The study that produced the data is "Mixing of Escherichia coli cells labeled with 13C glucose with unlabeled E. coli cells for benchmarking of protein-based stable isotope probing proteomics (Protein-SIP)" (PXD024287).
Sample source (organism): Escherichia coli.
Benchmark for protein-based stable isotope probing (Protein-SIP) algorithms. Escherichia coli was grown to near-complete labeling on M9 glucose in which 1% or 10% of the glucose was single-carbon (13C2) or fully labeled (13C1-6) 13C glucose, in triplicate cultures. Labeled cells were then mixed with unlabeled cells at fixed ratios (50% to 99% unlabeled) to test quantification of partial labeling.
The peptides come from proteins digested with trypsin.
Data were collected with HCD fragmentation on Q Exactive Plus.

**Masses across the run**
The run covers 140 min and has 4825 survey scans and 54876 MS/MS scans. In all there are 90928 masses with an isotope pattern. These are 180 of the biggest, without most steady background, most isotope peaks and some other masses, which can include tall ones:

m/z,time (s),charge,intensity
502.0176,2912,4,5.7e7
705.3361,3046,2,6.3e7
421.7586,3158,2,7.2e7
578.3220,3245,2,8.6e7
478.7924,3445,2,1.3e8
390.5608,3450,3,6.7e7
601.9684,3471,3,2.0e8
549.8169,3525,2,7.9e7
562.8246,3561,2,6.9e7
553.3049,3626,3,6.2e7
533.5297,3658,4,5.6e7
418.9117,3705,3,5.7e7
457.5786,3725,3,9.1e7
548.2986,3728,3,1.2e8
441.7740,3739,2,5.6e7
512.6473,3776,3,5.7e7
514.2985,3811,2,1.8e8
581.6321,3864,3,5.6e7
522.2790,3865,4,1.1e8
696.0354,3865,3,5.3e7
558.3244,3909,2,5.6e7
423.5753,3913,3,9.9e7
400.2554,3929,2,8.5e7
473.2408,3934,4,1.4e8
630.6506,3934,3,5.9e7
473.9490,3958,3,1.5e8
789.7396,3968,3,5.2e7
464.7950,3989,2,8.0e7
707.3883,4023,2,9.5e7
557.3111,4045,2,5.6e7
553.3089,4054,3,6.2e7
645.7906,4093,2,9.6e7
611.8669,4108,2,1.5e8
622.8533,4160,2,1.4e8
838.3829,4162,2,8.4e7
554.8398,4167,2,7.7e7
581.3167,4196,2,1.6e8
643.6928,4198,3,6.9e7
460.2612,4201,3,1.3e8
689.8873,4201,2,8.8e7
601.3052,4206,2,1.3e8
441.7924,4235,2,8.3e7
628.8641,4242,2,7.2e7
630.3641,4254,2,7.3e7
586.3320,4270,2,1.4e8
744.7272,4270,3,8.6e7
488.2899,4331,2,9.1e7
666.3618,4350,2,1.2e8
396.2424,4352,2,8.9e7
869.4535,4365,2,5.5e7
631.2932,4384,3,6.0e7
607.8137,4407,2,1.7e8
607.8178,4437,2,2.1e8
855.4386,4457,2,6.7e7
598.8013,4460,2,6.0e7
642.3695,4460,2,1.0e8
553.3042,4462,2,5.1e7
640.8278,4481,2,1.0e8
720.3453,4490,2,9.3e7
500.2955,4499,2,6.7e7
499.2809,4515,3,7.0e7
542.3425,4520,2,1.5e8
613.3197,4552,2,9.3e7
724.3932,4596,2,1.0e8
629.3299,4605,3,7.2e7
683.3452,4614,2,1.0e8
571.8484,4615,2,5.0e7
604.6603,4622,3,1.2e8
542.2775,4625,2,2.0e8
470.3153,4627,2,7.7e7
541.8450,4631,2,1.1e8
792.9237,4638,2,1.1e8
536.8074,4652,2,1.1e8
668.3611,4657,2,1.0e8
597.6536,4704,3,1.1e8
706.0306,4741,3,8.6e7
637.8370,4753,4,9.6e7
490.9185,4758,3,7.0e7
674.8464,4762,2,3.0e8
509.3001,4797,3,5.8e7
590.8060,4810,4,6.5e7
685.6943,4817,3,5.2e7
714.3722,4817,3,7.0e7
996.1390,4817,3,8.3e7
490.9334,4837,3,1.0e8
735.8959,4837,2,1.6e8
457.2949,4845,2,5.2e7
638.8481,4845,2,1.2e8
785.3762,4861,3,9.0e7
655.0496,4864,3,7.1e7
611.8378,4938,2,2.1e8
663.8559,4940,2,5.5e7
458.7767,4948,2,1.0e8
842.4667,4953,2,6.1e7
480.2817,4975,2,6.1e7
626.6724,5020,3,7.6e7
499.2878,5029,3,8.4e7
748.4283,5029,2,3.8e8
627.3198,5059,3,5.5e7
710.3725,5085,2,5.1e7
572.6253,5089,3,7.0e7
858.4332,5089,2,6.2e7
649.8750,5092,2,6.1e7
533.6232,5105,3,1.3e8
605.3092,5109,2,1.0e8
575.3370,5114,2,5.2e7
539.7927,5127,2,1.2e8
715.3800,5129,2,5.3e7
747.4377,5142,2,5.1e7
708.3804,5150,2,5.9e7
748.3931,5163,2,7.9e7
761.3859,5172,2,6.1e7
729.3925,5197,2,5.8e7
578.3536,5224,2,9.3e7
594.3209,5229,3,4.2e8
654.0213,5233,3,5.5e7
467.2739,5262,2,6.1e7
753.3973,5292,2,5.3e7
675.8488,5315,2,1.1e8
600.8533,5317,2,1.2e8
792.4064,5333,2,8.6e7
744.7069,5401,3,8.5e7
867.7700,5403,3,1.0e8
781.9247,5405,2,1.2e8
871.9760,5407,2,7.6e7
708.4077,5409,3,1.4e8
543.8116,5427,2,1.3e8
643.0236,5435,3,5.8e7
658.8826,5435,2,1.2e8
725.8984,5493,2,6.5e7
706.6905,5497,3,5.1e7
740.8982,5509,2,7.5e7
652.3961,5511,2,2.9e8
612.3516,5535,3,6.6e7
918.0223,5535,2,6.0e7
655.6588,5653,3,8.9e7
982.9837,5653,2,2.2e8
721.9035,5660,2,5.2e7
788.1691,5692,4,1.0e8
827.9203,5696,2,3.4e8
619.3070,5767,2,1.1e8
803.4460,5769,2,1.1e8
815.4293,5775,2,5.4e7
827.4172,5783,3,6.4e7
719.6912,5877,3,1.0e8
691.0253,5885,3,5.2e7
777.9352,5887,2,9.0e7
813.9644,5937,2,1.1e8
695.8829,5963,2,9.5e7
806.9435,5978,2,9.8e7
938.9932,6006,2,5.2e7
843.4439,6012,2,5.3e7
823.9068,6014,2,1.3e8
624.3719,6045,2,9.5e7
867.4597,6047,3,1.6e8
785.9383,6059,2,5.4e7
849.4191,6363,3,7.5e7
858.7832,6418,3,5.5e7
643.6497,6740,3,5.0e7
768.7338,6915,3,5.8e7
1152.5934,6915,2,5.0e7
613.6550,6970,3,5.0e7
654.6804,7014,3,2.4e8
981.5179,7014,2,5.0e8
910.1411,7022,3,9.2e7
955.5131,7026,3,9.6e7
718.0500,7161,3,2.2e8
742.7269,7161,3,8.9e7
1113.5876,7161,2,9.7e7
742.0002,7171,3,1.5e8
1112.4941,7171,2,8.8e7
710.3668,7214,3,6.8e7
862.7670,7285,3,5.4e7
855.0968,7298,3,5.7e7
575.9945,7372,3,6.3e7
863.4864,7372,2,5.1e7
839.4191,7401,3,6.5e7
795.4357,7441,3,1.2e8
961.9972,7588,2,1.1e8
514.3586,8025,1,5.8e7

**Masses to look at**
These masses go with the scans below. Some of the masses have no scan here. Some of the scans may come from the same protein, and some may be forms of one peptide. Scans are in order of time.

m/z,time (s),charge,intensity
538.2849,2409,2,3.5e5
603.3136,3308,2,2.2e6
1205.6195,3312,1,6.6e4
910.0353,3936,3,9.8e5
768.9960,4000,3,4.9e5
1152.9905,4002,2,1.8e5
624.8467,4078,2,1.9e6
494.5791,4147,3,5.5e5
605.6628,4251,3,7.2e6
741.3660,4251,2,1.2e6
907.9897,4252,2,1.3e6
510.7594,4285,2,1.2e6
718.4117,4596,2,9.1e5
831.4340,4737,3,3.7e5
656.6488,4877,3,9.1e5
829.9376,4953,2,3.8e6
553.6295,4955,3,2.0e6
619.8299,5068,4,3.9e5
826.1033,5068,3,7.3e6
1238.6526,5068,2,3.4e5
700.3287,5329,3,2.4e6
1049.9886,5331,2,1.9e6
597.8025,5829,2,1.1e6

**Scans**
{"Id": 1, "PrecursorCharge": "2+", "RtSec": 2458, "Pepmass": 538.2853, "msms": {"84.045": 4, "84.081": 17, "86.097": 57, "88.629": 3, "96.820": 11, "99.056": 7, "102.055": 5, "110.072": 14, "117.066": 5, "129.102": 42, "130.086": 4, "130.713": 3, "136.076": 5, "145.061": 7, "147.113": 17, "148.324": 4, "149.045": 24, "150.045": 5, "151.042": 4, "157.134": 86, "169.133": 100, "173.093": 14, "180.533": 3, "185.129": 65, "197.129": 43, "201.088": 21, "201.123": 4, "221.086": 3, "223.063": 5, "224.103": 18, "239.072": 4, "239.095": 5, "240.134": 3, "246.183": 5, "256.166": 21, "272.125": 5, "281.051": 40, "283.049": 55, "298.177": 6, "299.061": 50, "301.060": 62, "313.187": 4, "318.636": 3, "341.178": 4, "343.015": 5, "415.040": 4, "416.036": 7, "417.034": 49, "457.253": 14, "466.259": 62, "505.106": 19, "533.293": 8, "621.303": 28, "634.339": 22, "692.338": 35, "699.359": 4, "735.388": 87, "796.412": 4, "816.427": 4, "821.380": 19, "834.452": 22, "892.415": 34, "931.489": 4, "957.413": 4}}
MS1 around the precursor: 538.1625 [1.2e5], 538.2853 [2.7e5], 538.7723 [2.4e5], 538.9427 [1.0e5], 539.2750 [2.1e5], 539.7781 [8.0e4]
Peaks accounted for: y1 +K = 147.113; y5 = 533.293; y6 +T = 634.339; y7 +T = 735.388; y8 +V = 834.452; y9^2 +P = 466.259; b2 +GS = 145.061; b4 +PV = 341.178; y1-H2O = 129.102; y1-NH3 = 130.086; y2-NH3 = 201.123; y9-H2O^2 = 457.253; b3-H2O = 224.103; a2 = 117.066; a4 = 313.187; internal PVT = 298.177; immonium K-NH3 = 84.081
Proposed peptides:
- GSPVTTVDTAK (confidence 0.99)
Probably co-isolated: ALAEAGC(cam)SAVK, 2+, precursor 538.77. Ions: b2 = 185.129; y2 = 246.183; b3 = 256.166; y6 = 621.303; y7 = 692.338; y8 = 821.380; y9 = 892.415

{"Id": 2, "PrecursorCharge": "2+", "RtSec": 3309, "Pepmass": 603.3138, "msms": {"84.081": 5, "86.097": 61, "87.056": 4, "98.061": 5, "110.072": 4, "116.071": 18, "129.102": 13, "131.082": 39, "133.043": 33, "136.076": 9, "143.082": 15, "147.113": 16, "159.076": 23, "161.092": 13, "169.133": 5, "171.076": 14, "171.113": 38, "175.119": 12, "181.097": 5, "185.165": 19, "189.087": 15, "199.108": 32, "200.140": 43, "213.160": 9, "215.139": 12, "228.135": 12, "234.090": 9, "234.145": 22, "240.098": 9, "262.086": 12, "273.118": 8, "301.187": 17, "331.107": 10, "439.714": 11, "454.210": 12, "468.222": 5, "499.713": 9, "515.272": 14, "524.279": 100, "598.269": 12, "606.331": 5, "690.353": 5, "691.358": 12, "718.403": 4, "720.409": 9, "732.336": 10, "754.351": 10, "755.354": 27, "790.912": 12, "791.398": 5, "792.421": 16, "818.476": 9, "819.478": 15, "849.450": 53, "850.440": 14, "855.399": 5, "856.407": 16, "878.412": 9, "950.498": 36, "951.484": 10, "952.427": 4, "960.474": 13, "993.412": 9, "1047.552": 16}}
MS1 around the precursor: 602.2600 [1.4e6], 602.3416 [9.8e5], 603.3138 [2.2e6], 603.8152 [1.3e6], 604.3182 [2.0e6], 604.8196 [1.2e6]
Peaks accounted for: y1 +K = 147.113; y2 +S = 234.145; y7 = 792.421; y8 +G = 849.450; y9 +T = 950.498; y10 +P = 1047.552; y10^2 = 524.279; b2 +SA = 159.076; y1-H2O = 129.102; y10-H2O^2 = 515.272; a2 = 131.082; a3 = 228.135; immonium K-NH3 = 84.081; immonium L/I = 86.097; immonium N = 87.056
Proposed peptides:
- SAPTGSINMISK (confidence 0.99)

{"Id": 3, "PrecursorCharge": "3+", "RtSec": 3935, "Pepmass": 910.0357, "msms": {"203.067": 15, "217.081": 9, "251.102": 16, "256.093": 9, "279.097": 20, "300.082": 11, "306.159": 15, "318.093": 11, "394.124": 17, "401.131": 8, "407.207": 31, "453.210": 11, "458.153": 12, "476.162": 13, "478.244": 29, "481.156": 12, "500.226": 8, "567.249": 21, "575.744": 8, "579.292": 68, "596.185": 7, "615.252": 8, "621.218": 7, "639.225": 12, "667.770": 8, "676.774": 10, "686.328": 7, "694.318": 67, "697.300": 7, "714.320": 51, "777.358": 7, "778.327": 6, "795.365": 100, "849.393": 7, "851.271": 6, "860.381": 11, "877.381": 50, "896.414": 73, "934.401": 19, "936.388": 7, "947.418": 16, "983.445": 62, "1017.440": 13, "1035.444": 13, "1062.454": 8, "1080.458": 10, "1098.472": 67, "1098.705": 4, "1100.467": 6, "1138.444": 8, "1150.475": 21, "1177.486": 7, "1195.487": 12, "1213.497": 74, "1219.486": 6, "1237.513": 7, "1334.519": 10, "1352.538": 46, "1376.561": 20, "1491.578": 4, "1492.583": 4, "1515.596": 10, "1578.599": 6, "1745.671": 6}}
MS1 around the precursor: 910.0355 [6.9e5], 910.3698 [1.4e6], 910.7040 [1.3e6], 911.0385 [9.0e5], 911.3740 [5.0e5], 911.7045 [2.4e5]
Peaks accounted for: y2 +MR = 306.159; y3 +T = 407.207; y4 +A = 478.244; y5 +T = 579.292; y6 +D = 694.318; y7 +T = 795.365; y8 +T = 896.414; y9 +S = 983.445; y10 +D = 1098.472; y11 +D = 1213.497; y12 +Y = 1376.561; y13 +D = 1491.578; y14 +S = 1578.599; y20^2 = 1138.444; b4 = 453.210; b5 +N = 567.249; b6 +F = 714.320; b7 +Y = 877.381; b8 +G = 934.401; b9 +T = 1035.444; b10 +D = 1150.475; b10^2 = 575.744; b11 +S = 1237.513; b12 +D = 1352.538; b12^2 = 676.774; b13 +Y = 1515.596; b15 +DD = 1745.671; y7-H2O = 777.358; y7-NH3 = 778.327; y10-H2O = 1080.458; y11-H2O = 1195.487; b6-NH3 = 697.300; b9-H2O = 1017.440; b11-H2O = 1219.486; b12-H2O = 1334.519; b12-H2O^2 = 667.770; a6 = 686.328; a7 = 849.393; internal DS = 203.067; internal DT = 217.081; internal DY-CO = 251.102; internal DY = 279.097; internal DSD-H2O = 300.082; internal DSD = 318.093; internal DYD = 394.124; internal DSDY = 481.156; internal THNF = 500.226; y13+i = 1492.583
Proposed peptides:
- VDTHNFYGTDSDYDDSTTDTATMR (confidence 0.99)

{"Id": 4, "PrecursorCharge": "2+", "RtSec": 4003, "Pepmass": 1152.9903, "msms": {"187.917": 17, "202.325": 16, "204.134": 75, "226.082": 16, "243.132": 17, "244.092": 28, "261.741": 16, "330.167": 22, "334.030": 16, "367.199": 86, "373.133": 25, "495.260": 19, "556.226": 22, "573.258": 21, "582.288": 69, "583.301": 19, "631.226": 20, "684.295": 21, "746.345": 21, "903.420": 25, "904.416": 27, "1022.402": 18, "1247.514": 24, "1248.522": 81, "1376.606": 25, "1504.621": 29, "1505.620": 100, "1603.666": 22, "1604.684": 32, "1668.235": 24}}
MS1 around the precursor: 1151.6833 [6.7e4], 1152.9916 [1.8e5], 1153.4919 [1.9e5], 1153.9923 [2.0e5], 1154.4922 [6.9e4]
Peaks accounted for: y2 +GK = 204.134; y3 +Y = 367.199; y4 +Q = 495.260; y5 +S = 582.288; y8 +GTY = 903.420; y11 +NDD = 1247.514; y13 +EQ = 1504.621; y14 +V = 1603.666; b3 +TDI = 330.167; b5 +EN = 573.258; b5-NH3 = 556.226; b6-H2O = 684.295; internal EN-H2O = 226.082; internal IE = 243.132; internal EN = 244.092; internal ENE = 373.133; y8+i = 904.416
Proposed peptides:
- TDIENEVEQNDDGTYSQYGK (confidence 0.99)

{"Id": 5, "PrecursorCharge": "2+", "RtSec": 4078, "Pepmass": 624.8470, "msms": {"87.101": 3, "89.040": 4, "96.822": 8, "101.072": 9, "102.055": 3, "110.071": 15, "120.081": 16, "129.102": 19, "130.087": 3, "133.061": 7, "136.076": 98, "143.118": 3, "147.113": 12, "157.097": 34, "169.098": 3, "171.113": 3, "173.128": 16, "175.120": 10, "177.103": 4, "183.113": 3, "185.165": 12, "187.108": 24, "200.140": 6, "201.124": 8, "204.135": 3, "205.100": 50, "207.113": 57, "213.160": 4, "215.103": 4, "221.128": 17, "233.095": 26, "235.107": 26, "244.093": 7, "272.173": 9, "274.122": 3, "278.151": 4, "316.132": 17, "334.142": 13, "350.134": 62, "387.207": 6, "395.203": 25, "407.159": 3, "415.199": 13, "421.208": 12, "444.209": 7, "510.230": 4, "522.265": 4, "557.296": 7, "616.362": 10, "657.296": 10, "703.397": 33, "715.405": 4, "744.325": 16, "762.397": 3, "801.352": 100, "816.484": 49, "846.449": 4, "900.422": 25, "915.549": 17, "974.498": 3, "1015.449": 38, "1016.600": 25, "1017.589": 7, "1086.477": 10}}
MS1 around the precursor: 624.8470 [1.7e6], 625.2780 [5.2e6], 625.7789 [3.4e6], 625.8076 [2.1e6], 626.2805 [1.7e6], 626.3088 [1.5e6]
Peaks accounted for: y1 +K = 147.113; y5 = 616.362; y6 +S = 703.397; y7 +I = 816.484; y8 +V = 915.549; y9 +T = 1016.600; b2 +TM = 233.095; b3 +T = 334.142; y1-H2O = 129.102; y1-NH3 = 130.087; b3-H2O = 316.132; b4-H2O = 415.199; a2 = 205.100; internal SEQV = 444.209; immonium Q = 101.072; immonium E = 102.055
Proposed peptides:
- TMTVISEQVIK (confidence 0.99)
Probably co-isolated: YADVGSFDYGR, 2+, precursor 625.28. Ions: y1 = 175.120; b2 = 235.107; b3 = 350.134; y3 = 395.203; y4 = 510.230; y5 = 657.296; y6 = 744.325; y7 = 801.352; y8 = 900.422; y9 = 1015.449; y10 = 1086.477

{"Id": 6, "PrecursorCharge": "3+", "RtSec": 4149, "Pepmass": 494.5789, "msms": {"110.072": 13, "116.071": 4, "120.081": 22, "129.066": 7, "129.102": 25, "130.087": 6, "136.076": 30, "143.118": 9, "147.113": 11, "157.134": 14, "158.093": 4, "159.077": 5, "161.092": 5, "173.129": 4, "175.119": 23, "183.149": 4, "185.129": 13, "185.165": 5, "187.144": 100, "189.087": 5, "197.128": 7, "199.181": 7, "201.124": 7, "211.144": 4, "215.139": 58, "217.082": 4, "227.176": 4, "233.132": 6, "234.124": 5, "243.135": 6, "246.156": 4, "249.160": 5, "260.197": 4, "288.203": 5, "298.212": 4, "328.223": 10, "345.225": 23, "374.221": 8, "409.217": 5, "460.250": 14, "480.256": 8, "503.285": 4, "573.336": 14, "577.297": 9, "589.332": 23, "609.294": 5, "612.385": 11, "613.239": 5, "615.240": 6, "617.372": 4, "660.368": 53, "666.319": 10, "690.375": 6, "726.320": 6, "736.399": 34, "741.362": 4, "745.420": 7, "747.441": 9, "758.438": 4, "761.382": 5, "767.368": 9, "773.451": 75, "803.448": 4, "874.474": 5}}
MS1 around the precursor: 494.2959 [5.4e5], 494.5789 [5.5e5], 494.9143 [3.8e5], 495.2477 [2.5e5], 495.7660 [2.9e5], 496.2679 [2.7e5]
Peaks accounted for: y1 +R = 175.119; y2 +I = 288.203; y3 +G = 345.225; y4 +D = 460.250; y5 +I = 573.336; y6 +Y = 736.399; b2 +GA = 129.066; y1-NH3 = 158.093; b7-H2O = 615.240; precursor^2 = 741.362; immonium Y = 136.076
Proposed peptides:
- GADTSNSIYIDGIR (confidence 0.99)
Probably co-isolated: TLLAETLAR, 2+, precursor 494.30. Ions: b2 = 215.139; y2 = 246.156; b3 = 328.223; y5 = 589.332; y6 = 660.368; y7 = 773.451

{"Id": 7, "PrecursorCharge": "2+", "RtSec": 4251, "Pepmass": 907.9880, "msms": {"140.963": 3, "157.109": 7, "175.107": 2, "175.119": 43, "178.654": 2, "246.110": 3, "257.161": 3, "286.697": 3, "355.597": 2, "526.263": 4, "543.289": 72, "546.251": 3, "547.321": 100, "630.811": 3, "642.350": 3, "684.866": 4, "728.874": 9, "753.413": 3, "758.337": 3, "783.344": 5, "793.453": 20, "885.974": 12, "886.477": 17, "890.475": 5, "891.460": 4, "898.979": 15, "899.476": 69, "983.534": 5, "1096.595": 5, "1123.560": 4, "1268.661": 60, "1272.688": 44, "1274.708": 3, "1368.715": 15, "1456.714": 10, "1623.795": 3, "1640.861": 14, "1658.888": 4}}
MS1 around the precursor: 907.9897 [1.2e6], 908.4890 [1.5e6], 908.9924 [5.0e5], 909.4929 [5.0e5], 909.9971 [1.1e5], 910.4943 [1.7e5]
Peaks accounted for: y1 +R = 175.119; y5 = 547.321; y12 = 1272.688; y16 = 1658.888; b5 = 543.289; b6 +V = 642.350; b9 +NQV = 983.534; b12 +IGD = 1268.661; b16 = 1640.861; y1-H2O = 157.109; y2-NH3 = 257.161; b5-NH3 = 526.263; precursor-H2O^2 = 898.979; precursor-NH3^2 = 899.476
Proposed peptides:
- RGTLDVNQVIGDTTAVR (confidence 0.90)

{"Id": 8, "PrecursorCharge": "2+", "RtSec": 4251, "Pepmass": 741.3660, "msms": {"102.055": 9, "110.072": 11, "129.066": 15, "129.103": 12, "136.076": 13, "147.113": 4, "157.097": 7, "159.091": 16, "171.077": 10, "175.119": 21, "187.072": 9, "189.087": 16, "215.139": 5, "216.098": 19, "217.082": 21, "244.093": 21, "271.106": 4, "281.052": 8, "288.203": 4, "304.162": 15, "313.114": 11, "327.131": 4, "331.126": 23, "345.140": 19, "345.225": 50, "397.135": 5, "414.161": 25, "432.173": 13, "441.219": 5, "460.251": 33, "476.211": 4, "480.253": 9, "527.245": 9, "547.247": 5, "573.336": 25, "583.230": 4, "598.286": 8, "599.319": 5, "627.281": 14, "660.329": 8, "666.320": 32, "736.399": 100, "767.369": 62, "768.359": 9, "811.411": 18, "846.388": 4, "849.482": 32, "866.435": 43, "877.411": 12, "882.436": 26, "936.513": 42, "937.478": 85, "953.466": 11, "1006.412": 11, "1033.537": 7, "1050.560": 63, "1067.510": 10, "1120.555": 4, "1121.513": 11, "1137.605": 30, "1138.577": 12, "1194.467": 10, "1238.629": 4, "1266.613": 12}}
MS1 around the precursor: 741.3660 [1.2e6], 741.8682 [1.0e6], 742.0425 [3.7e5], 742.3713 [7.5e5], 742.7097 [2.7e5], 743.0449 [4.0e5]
The same neutral mass as scan 6, in a different charge state, but 2 min later. Recurring here: that scan's b2, y1, y2, y3, y4, y5 and y6.
Peaks accounted for: y1 +R = 175.119; y2 +I = 288.203; y3 +G = 345.225; y4 +D = 460.251; y5 +I = 573.336; y6 +Y = 736.399; y7 +I = 849.482; y8 +S = 936.513; y9 +N = 1050.560; y11 +TS = 1238.629; b2 +GA = 129.066; b3 +D = 244.093; b4 +T = 345.140; b5 +S = 432.173; y9-NH3 = 1033.537; y10-NH3 = 1120.555; b4-H2O = 327.131; b5-H2O = 414.161; a3 = 216.098; internal TS-H2O = 171.077; internal AD = 187.072; internal TS = 189.087; internal DT = 217.082; immonium Y = 136.076
Proposed peptides:
- GADTSNSIYIDGIR (confidence 0.99)

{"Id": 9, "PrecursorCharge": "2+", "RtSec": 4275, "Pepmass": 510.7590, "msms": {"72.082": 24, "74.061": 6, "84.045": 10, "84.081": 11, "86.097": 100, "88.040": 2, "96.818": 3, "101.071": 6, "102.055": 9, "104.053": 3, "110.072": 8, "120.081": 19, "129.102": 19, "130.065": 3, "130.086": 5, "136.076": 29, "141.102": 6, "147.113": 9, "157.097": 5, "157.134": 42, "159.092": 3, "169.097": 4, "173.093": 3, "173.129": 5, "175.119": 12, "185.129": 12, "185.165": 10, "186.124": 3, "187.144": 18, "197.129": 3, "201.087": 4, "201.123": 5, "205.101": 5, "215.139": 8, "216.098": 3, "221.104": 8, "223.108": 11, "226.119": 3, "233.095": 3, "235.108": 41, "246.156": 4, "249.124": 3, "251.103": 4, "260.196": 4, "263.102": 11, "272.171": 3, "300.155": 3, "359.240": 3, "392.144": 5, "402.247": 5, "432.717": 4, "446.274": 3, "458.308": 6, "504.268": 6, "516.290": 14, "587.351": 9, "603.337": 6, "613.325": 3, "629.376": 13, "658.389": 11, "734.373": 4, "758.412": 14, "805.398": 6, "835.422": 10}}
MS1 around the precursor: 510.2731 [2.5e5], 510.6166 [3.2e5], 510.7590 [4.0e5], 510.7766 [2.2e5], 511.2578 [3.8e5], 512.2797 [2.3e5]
Peaks accounted for: y1 +R = 175.119; y4 +GGI = 402.247; y5 +N = 516.290; y6 +L = 629.376; y7 +E = 758.412; b2 +DF = 263.102; b3 +E = 392.144; a1 = 88.040; a2 = 235.108; immonium E-H2O = 84.045; immonium L/I = 86.097; immonium E = 102.055; immonium F = 120.081
Proposed peptides:
- DFELNGGIR (confidence 0.99)

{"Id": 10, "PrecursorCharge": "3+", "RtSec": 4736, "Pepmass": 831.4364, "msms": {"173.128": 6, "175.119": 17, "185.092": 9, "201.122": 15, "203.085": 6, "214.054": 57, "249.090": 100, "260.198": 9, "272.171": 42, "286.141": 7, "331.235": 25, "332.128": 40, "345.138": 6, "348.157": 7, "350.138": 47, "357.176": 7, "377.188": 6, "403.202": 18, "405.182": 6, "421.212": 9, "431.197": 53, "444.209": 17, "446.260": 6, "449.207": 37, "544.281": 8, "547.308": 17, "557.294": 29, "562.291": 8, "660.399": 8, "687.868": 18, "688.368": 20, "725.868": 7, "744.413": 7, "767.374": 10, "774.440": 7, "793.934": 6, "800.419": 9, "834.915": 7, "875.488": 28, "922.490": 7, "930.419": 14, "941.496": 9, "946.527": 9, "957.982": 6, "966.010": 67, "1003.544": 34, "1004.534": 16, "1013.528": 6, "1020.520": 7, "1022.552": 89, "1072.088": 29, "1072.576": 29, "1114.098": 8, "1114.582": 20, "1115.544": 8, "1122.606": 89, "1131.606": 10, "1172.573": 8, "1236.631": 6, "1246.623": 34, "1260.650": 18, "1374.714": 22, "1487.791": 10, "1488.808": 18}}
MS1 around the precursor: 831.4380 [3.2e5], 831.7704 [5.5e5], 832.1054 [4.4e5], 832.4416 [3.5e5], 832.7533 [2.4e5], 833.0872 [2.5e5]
Peaks accounted for: y2 +LK = 260.198; y3 +A = 331.235; y4 +D = 446.260; y5 +T = 547.308; y6 +L = 660.399; y7 +N = 774.440; y8 +T = 875.488; y9 +A = 946.527; y10 +G = 1003.544; y11 +Q = 1131.606; y12 +D = 1246.623; y13 +K = 1374.714; y13^2 = 687.868; y14 +I = 1487.791; y14^2 = 744.413; y15^2 +V = 793.934; y17^2 +EQ = 922.490; y18^2 +S = 966.010; y19^2 +I = 1022.552; y20^2 +V = 1072.088; y21^2 +T = 1122.606; b2 +TM(ox) = 249.090; b3 +T = 350.138; b4 +V = 449.207; b5 +I = 562.291; y11-NH3 = 1114.582; y11-H2O^2 = 557.294; y19-H2O^2 = 1013.528; y21-NH3^2 = 1114.098; b2-CH4SO = 185.092; b3-CH4SO = 286.141; b3-H2O = 332.128; b4-H2O = 431.197; b5-H2O = 544.281; b9-CH4SO = 941.496; b15-H2O^2 = 800.419; a4 = 421.212; internal TV-CO = 173.128; internal TV = 201.122; internal M(ox)TV = 348.157; internal EQV = 357.176; internal SEQV = 444.209; y13^2+i = 688.368
Proposed peptides:
- TM(ox)TVISEQVIKDQGATNLTDALK (confidence 0.99)

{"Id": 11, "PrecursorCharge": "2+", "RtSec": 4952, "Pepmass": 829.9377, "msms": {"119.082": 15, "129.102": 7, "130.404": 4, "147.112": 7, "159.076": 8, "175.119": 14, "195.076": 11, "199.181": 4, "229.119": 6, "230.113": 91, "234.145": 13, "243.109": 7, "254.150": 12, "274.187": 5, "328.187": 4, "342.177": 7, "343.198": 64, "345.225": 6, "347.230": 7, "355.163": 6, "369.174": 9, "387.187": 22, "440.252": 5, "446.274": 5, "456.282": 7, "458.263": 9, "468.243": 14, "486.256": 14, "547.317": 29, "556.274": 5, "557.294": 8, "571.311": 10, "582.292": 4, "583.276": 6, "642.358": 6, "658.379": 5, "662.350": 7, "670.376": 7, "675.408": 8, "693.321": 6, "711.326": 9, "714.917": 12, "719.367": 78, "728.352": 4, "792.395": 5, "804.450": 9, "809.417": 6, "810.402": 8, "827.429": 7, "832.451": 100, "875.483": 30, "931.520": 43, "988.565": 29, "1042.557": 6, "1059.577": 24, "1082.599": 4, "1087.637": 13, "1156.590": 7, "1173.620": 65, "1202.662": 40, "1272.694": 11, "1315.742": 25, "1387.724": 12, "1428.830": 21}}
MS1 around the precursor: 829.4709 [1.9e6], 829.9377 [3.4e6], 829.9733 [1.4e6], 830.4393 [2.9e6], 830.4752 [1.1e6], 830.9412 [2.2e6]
Relative to scan 7, this peptide measures about 156.10 Da lighter. Recurring here: scan 7's y1, y5 and y12. Shifted by that mass: scan 7's b5 to 387.187 (b4 here), b6 to 486.256 (b5 here), b9 to 827.429 (b8 here).
Peaks accounted for: y1 +R = 175.119; y2 +V = 274.187; y3 +A = 345.225; y4 +T = 446.274; y5 +T = 547.317; y6 +D = 662.350; y7 +G = 719.367; y8 +I = 832.451; y9 +V = 931.520; y10 +Q = 1059.577; y11 +N = 1173.620; y12 +V = 1272.694; y13 +D = 1387.724; b2 +GT = 159.076; b4 +LD = 387.187; b5 +V = 486.256; b7 +NQ = 728.352; b8 +V = 827.429; y10-NH3 = 1042.557; y11-NH3 = 1156.590; b3-H2O = 254.150; b4-H2O = 369.174; b5-H2O = 468.243; b6-H2O = 582.292; b6-NH3 = 583.276; b7-NH3 = 711.326; b8-H2O = 809.417; b8-NH3 = 810.402; a5 = 458.263; internal LD = 229.119; internal NQ = 243.109; internal LDV = 328.187; internal VNQ = 342.177
Proposed peptides:
- GTLDVNQVIGDTTAVR (confidence 0.99)
Probably co-isolated: TQLIDVIAEKAELSK, 2+, precursor 829.47. Ions: y1 = 147.112; b2 = 230.113; y2 = 234.145; b3 = 343.198; y3 = 347.230; b4 = 456.282; b5 = 571.311; b6 = 670.376; y6 = 675.408; y7 = 804.450; y8 = 875.483; y9 = 988.565; y10 = 1087.637; y11 = 1202.662; y12 = 1315.742; y13 = 1428.830

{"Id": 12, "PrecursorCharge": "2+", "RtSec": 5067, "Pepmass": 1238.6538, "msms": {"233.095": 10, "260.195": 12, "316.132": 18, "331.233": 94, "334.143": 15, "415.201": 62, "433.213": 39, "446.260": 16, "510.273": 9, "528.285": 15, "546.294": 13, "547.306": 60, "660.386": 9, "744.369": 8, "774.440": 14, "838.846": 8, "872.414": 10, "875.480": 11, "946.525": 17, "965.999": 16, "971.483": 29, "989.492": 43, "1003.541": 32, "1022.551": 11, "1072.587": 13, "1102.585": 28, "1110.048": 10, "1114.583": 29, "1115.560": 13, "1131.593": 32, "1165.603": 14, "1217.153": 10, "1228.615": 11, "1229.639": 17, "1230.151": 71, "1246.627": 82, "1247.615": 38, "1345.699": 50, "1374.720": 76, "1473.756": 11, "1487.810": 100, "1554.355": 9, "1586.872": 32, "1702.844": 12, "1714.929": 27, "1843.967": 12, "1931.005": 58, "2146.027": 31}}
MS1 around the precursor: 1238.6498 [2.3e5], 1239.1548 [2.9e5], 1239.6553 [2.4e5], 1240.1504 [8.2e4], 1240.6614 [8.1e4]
Compared with scan 10, this peptide measures about 15.99 Da lighter. The peaks in common include that scan's y9, y10, y11, y12, y13, y14, y18^2 and y19^2. Shifted by that mass: that scan's b2 to 233.095, b3 to 334.143, b4 to 433.213, b5 to 546.294.
Peaks accounted for: y2 +LK = 260.195; y3 +A = 331.233; y4 +D = 446.260; y5 +T = 547.306; y6 +L = 660.386; y7 +N = 774.440; y8 +T = 875.480; y9 +A = 946.525; y10 +G = 1003.541; y11 +Q = 1131.593; y12 +D = 1246.627; y13 +K = 1374.720; y14 +I = 1487.810; y15 +V = 1586.872; y16 +Q = 1714.929; y17 +E = 1843.967; y18 +S = 1931.005; y18^2 = 965.999; y19^2 +I = 1022.551; b2 +TM = 233.095; b3 +T = 334.143; b4 +V = 433.213; b5 +I = 546.294; b9 = 989.492; b10 +I = 1102.585; b12 +KD = 1345.699; b13 +Q = 1473.756; b16 +GAT = 1702.844; b22^2 = 1165.603; y11-NH3 = 1114.583; y12-H2O = 1228.615; b3-H2O = 316.132; b4-H2O = 415.201; b5-H2O = 528.285; b7-H2O = 744.369; b8-H2O = 872.414; b9-H2O = 971.483; precursor-H2O^2 = 1229.639; precursor-NH3^2 = 1230.151
Proposed peptides:
- TMTVISEQVIKDQGATNLTDALK (confidence 0.99)

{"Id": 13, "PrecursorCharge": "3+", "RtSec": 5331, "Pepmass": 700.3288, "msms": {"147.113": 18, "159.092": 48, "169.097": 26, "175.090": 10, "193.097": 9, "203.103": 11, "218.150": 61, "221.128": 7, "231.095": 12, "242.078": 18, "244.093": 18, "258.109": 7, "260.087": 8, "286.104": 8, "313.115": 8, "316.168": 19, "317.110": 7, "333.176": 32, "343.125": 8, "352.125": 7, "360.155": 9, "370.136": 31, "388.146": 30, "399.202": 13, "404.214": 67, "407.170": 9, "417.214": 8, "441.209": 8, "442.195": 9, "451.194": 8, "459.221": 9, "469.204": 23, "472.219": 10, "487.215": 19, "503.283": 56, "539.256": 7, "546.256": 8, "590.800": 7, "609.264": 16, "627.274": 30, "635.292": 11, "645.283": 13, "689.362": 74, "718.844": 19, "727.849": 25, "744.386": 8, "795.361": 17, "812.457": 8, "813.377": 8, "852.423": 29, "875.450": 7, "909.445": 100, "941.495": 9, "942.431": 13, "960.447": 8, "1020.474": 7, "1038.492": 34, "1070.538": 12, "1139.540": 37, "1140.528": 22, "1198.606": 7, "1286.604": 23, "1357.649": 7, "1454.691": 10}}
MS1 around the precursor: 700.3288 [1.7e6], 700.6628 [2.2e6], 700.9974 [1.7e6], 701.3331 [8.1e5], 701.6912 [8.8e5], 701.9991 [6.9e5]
Peaks accounted for: y1 +K = 147.113; y2 +A = 218.150; y3 +D = 333.176; y4 +A = 404.214; y5 +V = 503.283; y6 +W = 689.362; y7 +Y = 852.423; y8 +G = 909.445; y9 +E = 1038.492; y10 +T = 1139.540; y11 +F = 1286.604; y12 +A = 1357.649; y13 +P = 1454.691; y13^2 = 727.849; b3 +GSD = 260.087; b4 +G = 317.110; b5 +A = 388.146; b6 +V = 487.215; b8 +GT = 645.283; b10 +PA = 813.377; b11 +F = 960.447; y9-H2O = 1020.474; y11-NH3^2 = 635.292; y13-H2O^2 = 718.844; b3-H2O = 242.078; b5-H2O = 370.136; b6-H2O = 469.204; b8-H2O = 627.274; b10-H2O = 795.361; b11-H2O = 942.431; a6 = 459.221; internal PA = 169.097; internal DGA = 244.093; internal ADA = 258.109; internal PAF = 316.168; internal GYW = 407.170; internal TPAF = 417.214; internal WVAD = 472.219; internal PAFTE = 546.256; immonium W = 159.092
Proposed peptides:
- GSDGAVGTPAFTEGYWVADAK (confidence 0.99)

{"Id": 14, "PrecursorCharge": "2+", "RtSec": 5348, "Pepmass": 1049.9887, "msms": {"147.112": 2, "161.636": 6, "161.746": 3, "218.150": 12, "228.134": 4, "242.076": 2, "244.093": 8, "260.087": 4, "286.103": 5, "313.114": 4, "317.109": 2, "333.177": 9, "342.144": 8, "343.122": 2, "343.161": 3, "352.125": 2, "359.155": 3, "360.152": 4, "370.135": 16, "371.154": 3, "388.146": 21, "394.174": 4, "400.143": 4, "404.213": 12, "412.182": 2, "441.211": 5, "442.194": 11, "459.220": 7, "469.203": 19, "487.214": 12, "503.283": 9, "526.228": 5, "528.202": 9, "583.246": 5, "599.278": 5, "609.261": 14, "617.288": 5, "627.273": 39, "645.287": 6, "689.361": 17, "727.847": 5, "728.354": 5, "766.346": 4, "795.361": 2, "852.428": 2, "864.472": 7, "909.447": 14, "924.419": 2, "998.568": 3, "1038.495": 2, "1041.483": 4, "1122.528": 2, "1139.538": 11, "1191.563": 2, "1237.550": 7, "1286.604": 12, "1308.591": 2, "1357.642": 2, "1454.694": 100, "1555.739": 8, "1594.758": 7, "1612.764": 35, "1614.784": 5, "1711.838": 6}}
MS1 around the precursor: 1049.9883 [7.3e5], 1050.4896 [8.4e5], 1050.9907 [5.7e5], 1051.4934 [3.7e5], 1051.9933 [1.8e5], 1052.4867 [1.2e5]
Same neutral mass as scan 13, in a different charge state and at about the same time. Recurring here: that scan's y7, y8, y9, y10, y11, y12, y13 and y13^2.
Peaks accounted for: y1 +K = 147.112; y2 +A = 218.150; y3 +D = 333.177; y4 +A = 404.213; y5 +V = 503.283; y6 +W = 689.361; y7 +Y = 852.428; y8 +G = 909.447; y9 +E = 1038.495; y10 +T = 1139.538; y11 +F = 1286.604; y12 +A = 1357.642; y13 +P = 1454.694; y13^2 = 727.847; y14 +T = 1555.739; y15 +G = 1612.764; y16 +V = 1711.838; b3 +GSD = 260.087; b4 +G = 317.109; b5 +A = 388.146; b6 +V = 487.214; b8 +GT = 645.287; y15-H2O = 1594.758; b3-H2O = 242.076; b5-H2O = 370.135; b6-H2O = 469.203; b7-H2O = 526.228; b8-H2O = 627.273; b10-H2O = 795.361; a5 = 360.152; a6 = 459.220; a8 = 617.288; precursor-NH3^2 = 1041.483; internal GAV = 228.134; internal DGA = 244.093; internal DGAV = 343.161; y13^2+i = 728.354
Proposed peptides:
- GSDGAVGTPAFTEGYWVADAK (confidence 0.99)

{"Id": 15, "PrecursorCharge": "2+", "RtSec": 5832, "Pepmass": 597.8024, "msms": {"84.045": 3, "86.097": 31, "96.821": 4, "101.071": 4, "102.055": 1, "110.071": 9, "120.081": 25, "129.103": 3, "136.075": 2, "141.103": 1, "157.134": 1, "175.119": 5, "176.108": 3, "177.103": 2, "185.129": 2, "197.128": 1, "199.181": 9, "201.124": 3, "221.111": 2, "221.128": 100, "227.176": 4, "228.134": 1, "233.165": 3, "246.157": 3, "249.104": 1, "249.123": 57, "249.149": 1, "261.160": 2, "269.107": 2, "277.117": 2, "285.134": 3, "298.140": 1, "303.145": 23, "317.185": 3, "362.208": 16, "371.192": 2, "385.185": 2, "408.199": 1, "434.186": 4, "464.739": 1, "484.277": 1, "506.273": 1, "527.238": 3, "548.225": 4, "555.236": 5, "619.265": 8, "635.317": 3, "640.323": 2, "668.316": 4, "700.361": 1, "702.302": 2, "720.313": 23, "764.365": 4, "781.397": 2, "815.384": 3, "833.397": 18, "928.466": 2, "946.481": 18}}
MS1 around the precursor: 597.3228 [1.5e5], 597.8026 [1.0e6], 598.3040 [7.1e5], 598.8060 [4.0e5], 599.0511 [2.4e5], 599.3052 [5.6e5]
Peaks accounted for: y2 +HF = 303.145; y3 +M = 434.186; y4 +N = 548.225; y5 +A = 619.265; y6 +T = 720.313; y7 +L = 833.397; y8 +L = 946.481; b2 +TF = 249.123; b3 +L = 362.208; y2-H2O = 285.134; y6-H2O = 702.302; y7-H2O = 815.384; y7-H2O^2 = 408.199; y8-H2O = 928.466; y8-H2O^2 = 464.739; a2 = 221.128; internal LL-CO = 199.181; internal LL = 227.176; internal FL-CO = 233.165; internal FL = 261.160; internal MH = 269.107; immonium L/I = 86.097; immonium H = 110.071; immonium F = 120.081
Proposed peptides:
- TFLLTANMHF (confidence 0.99)

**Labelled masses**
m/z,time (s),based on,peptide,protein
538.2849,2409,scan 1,GSPVTTVDTAK,fiu
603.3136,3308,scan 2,SAPTGSINMISK,fiu
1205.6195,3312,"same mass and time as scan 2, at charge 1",SAPTGSINMISK,fiu
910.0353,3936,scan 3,VDTHNFYGTDSDYDDSTTDTATMR,fiu
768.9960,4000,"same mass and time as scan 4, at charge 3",TDIENEVEQNDDGTYSQYGK,fiu
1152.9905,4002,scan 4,TDIENEVEQNDDGTYSQYGK,fiu
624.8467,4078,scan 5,TMTVISEQVIK,fiu
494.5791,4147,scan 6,GADTSNSIYIDGIR,fiu
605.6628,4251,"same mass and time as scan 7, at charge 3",RGTLDVNQVIGDTTAVR,fiu
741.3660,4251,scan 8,GADTSNSIYIDGIR,fiu
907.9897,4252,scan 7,RGTLDVNQVIGDTTAVR,fiu
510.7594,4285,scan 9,DFELNGGIR,fiu
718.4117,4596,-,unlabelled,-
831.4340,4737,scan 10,TM(ox)TVISEQVIKDQGATNLTDALK,fiu
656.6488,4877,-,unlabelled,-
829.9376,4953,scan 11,GTLDVNQVIGDTTAVR,fiu
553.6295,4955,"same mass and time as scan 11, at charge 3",GTLDVNQVIGDTTAVR,fiu
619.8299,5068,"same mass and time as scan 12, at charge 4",TMTVISEQVIKDQGATNLTDALK,fiu
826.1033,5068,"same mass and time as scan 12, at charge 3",TMTVISEQVIKDQGATNLTDALK,fiu
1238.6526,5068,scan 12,TMTVISEQVIKDQGATNLTDALK,fiu
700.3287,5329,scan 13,GSDGAVGTPAFTEGYWVADAK,fiu
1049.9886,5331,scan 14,GSDGAVGTPAFTEGYWVADAK,fiu
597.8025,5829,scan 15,TFLLTANMHF,fiu

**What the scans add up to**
- Scans 1, 2, 3, 4, 5, 6, 7, 8, 9, 10, 11, 12, 13, 14 and 15: 12 peptides of Catecholate siderophore receptor Fiu (fiu, P75780). These scans cover residues 74-96, 122-135, 164-175, 196-212, 290-313, 459-467, 498-508, 591-610, 690-710 and 751-760 of its 760 residues.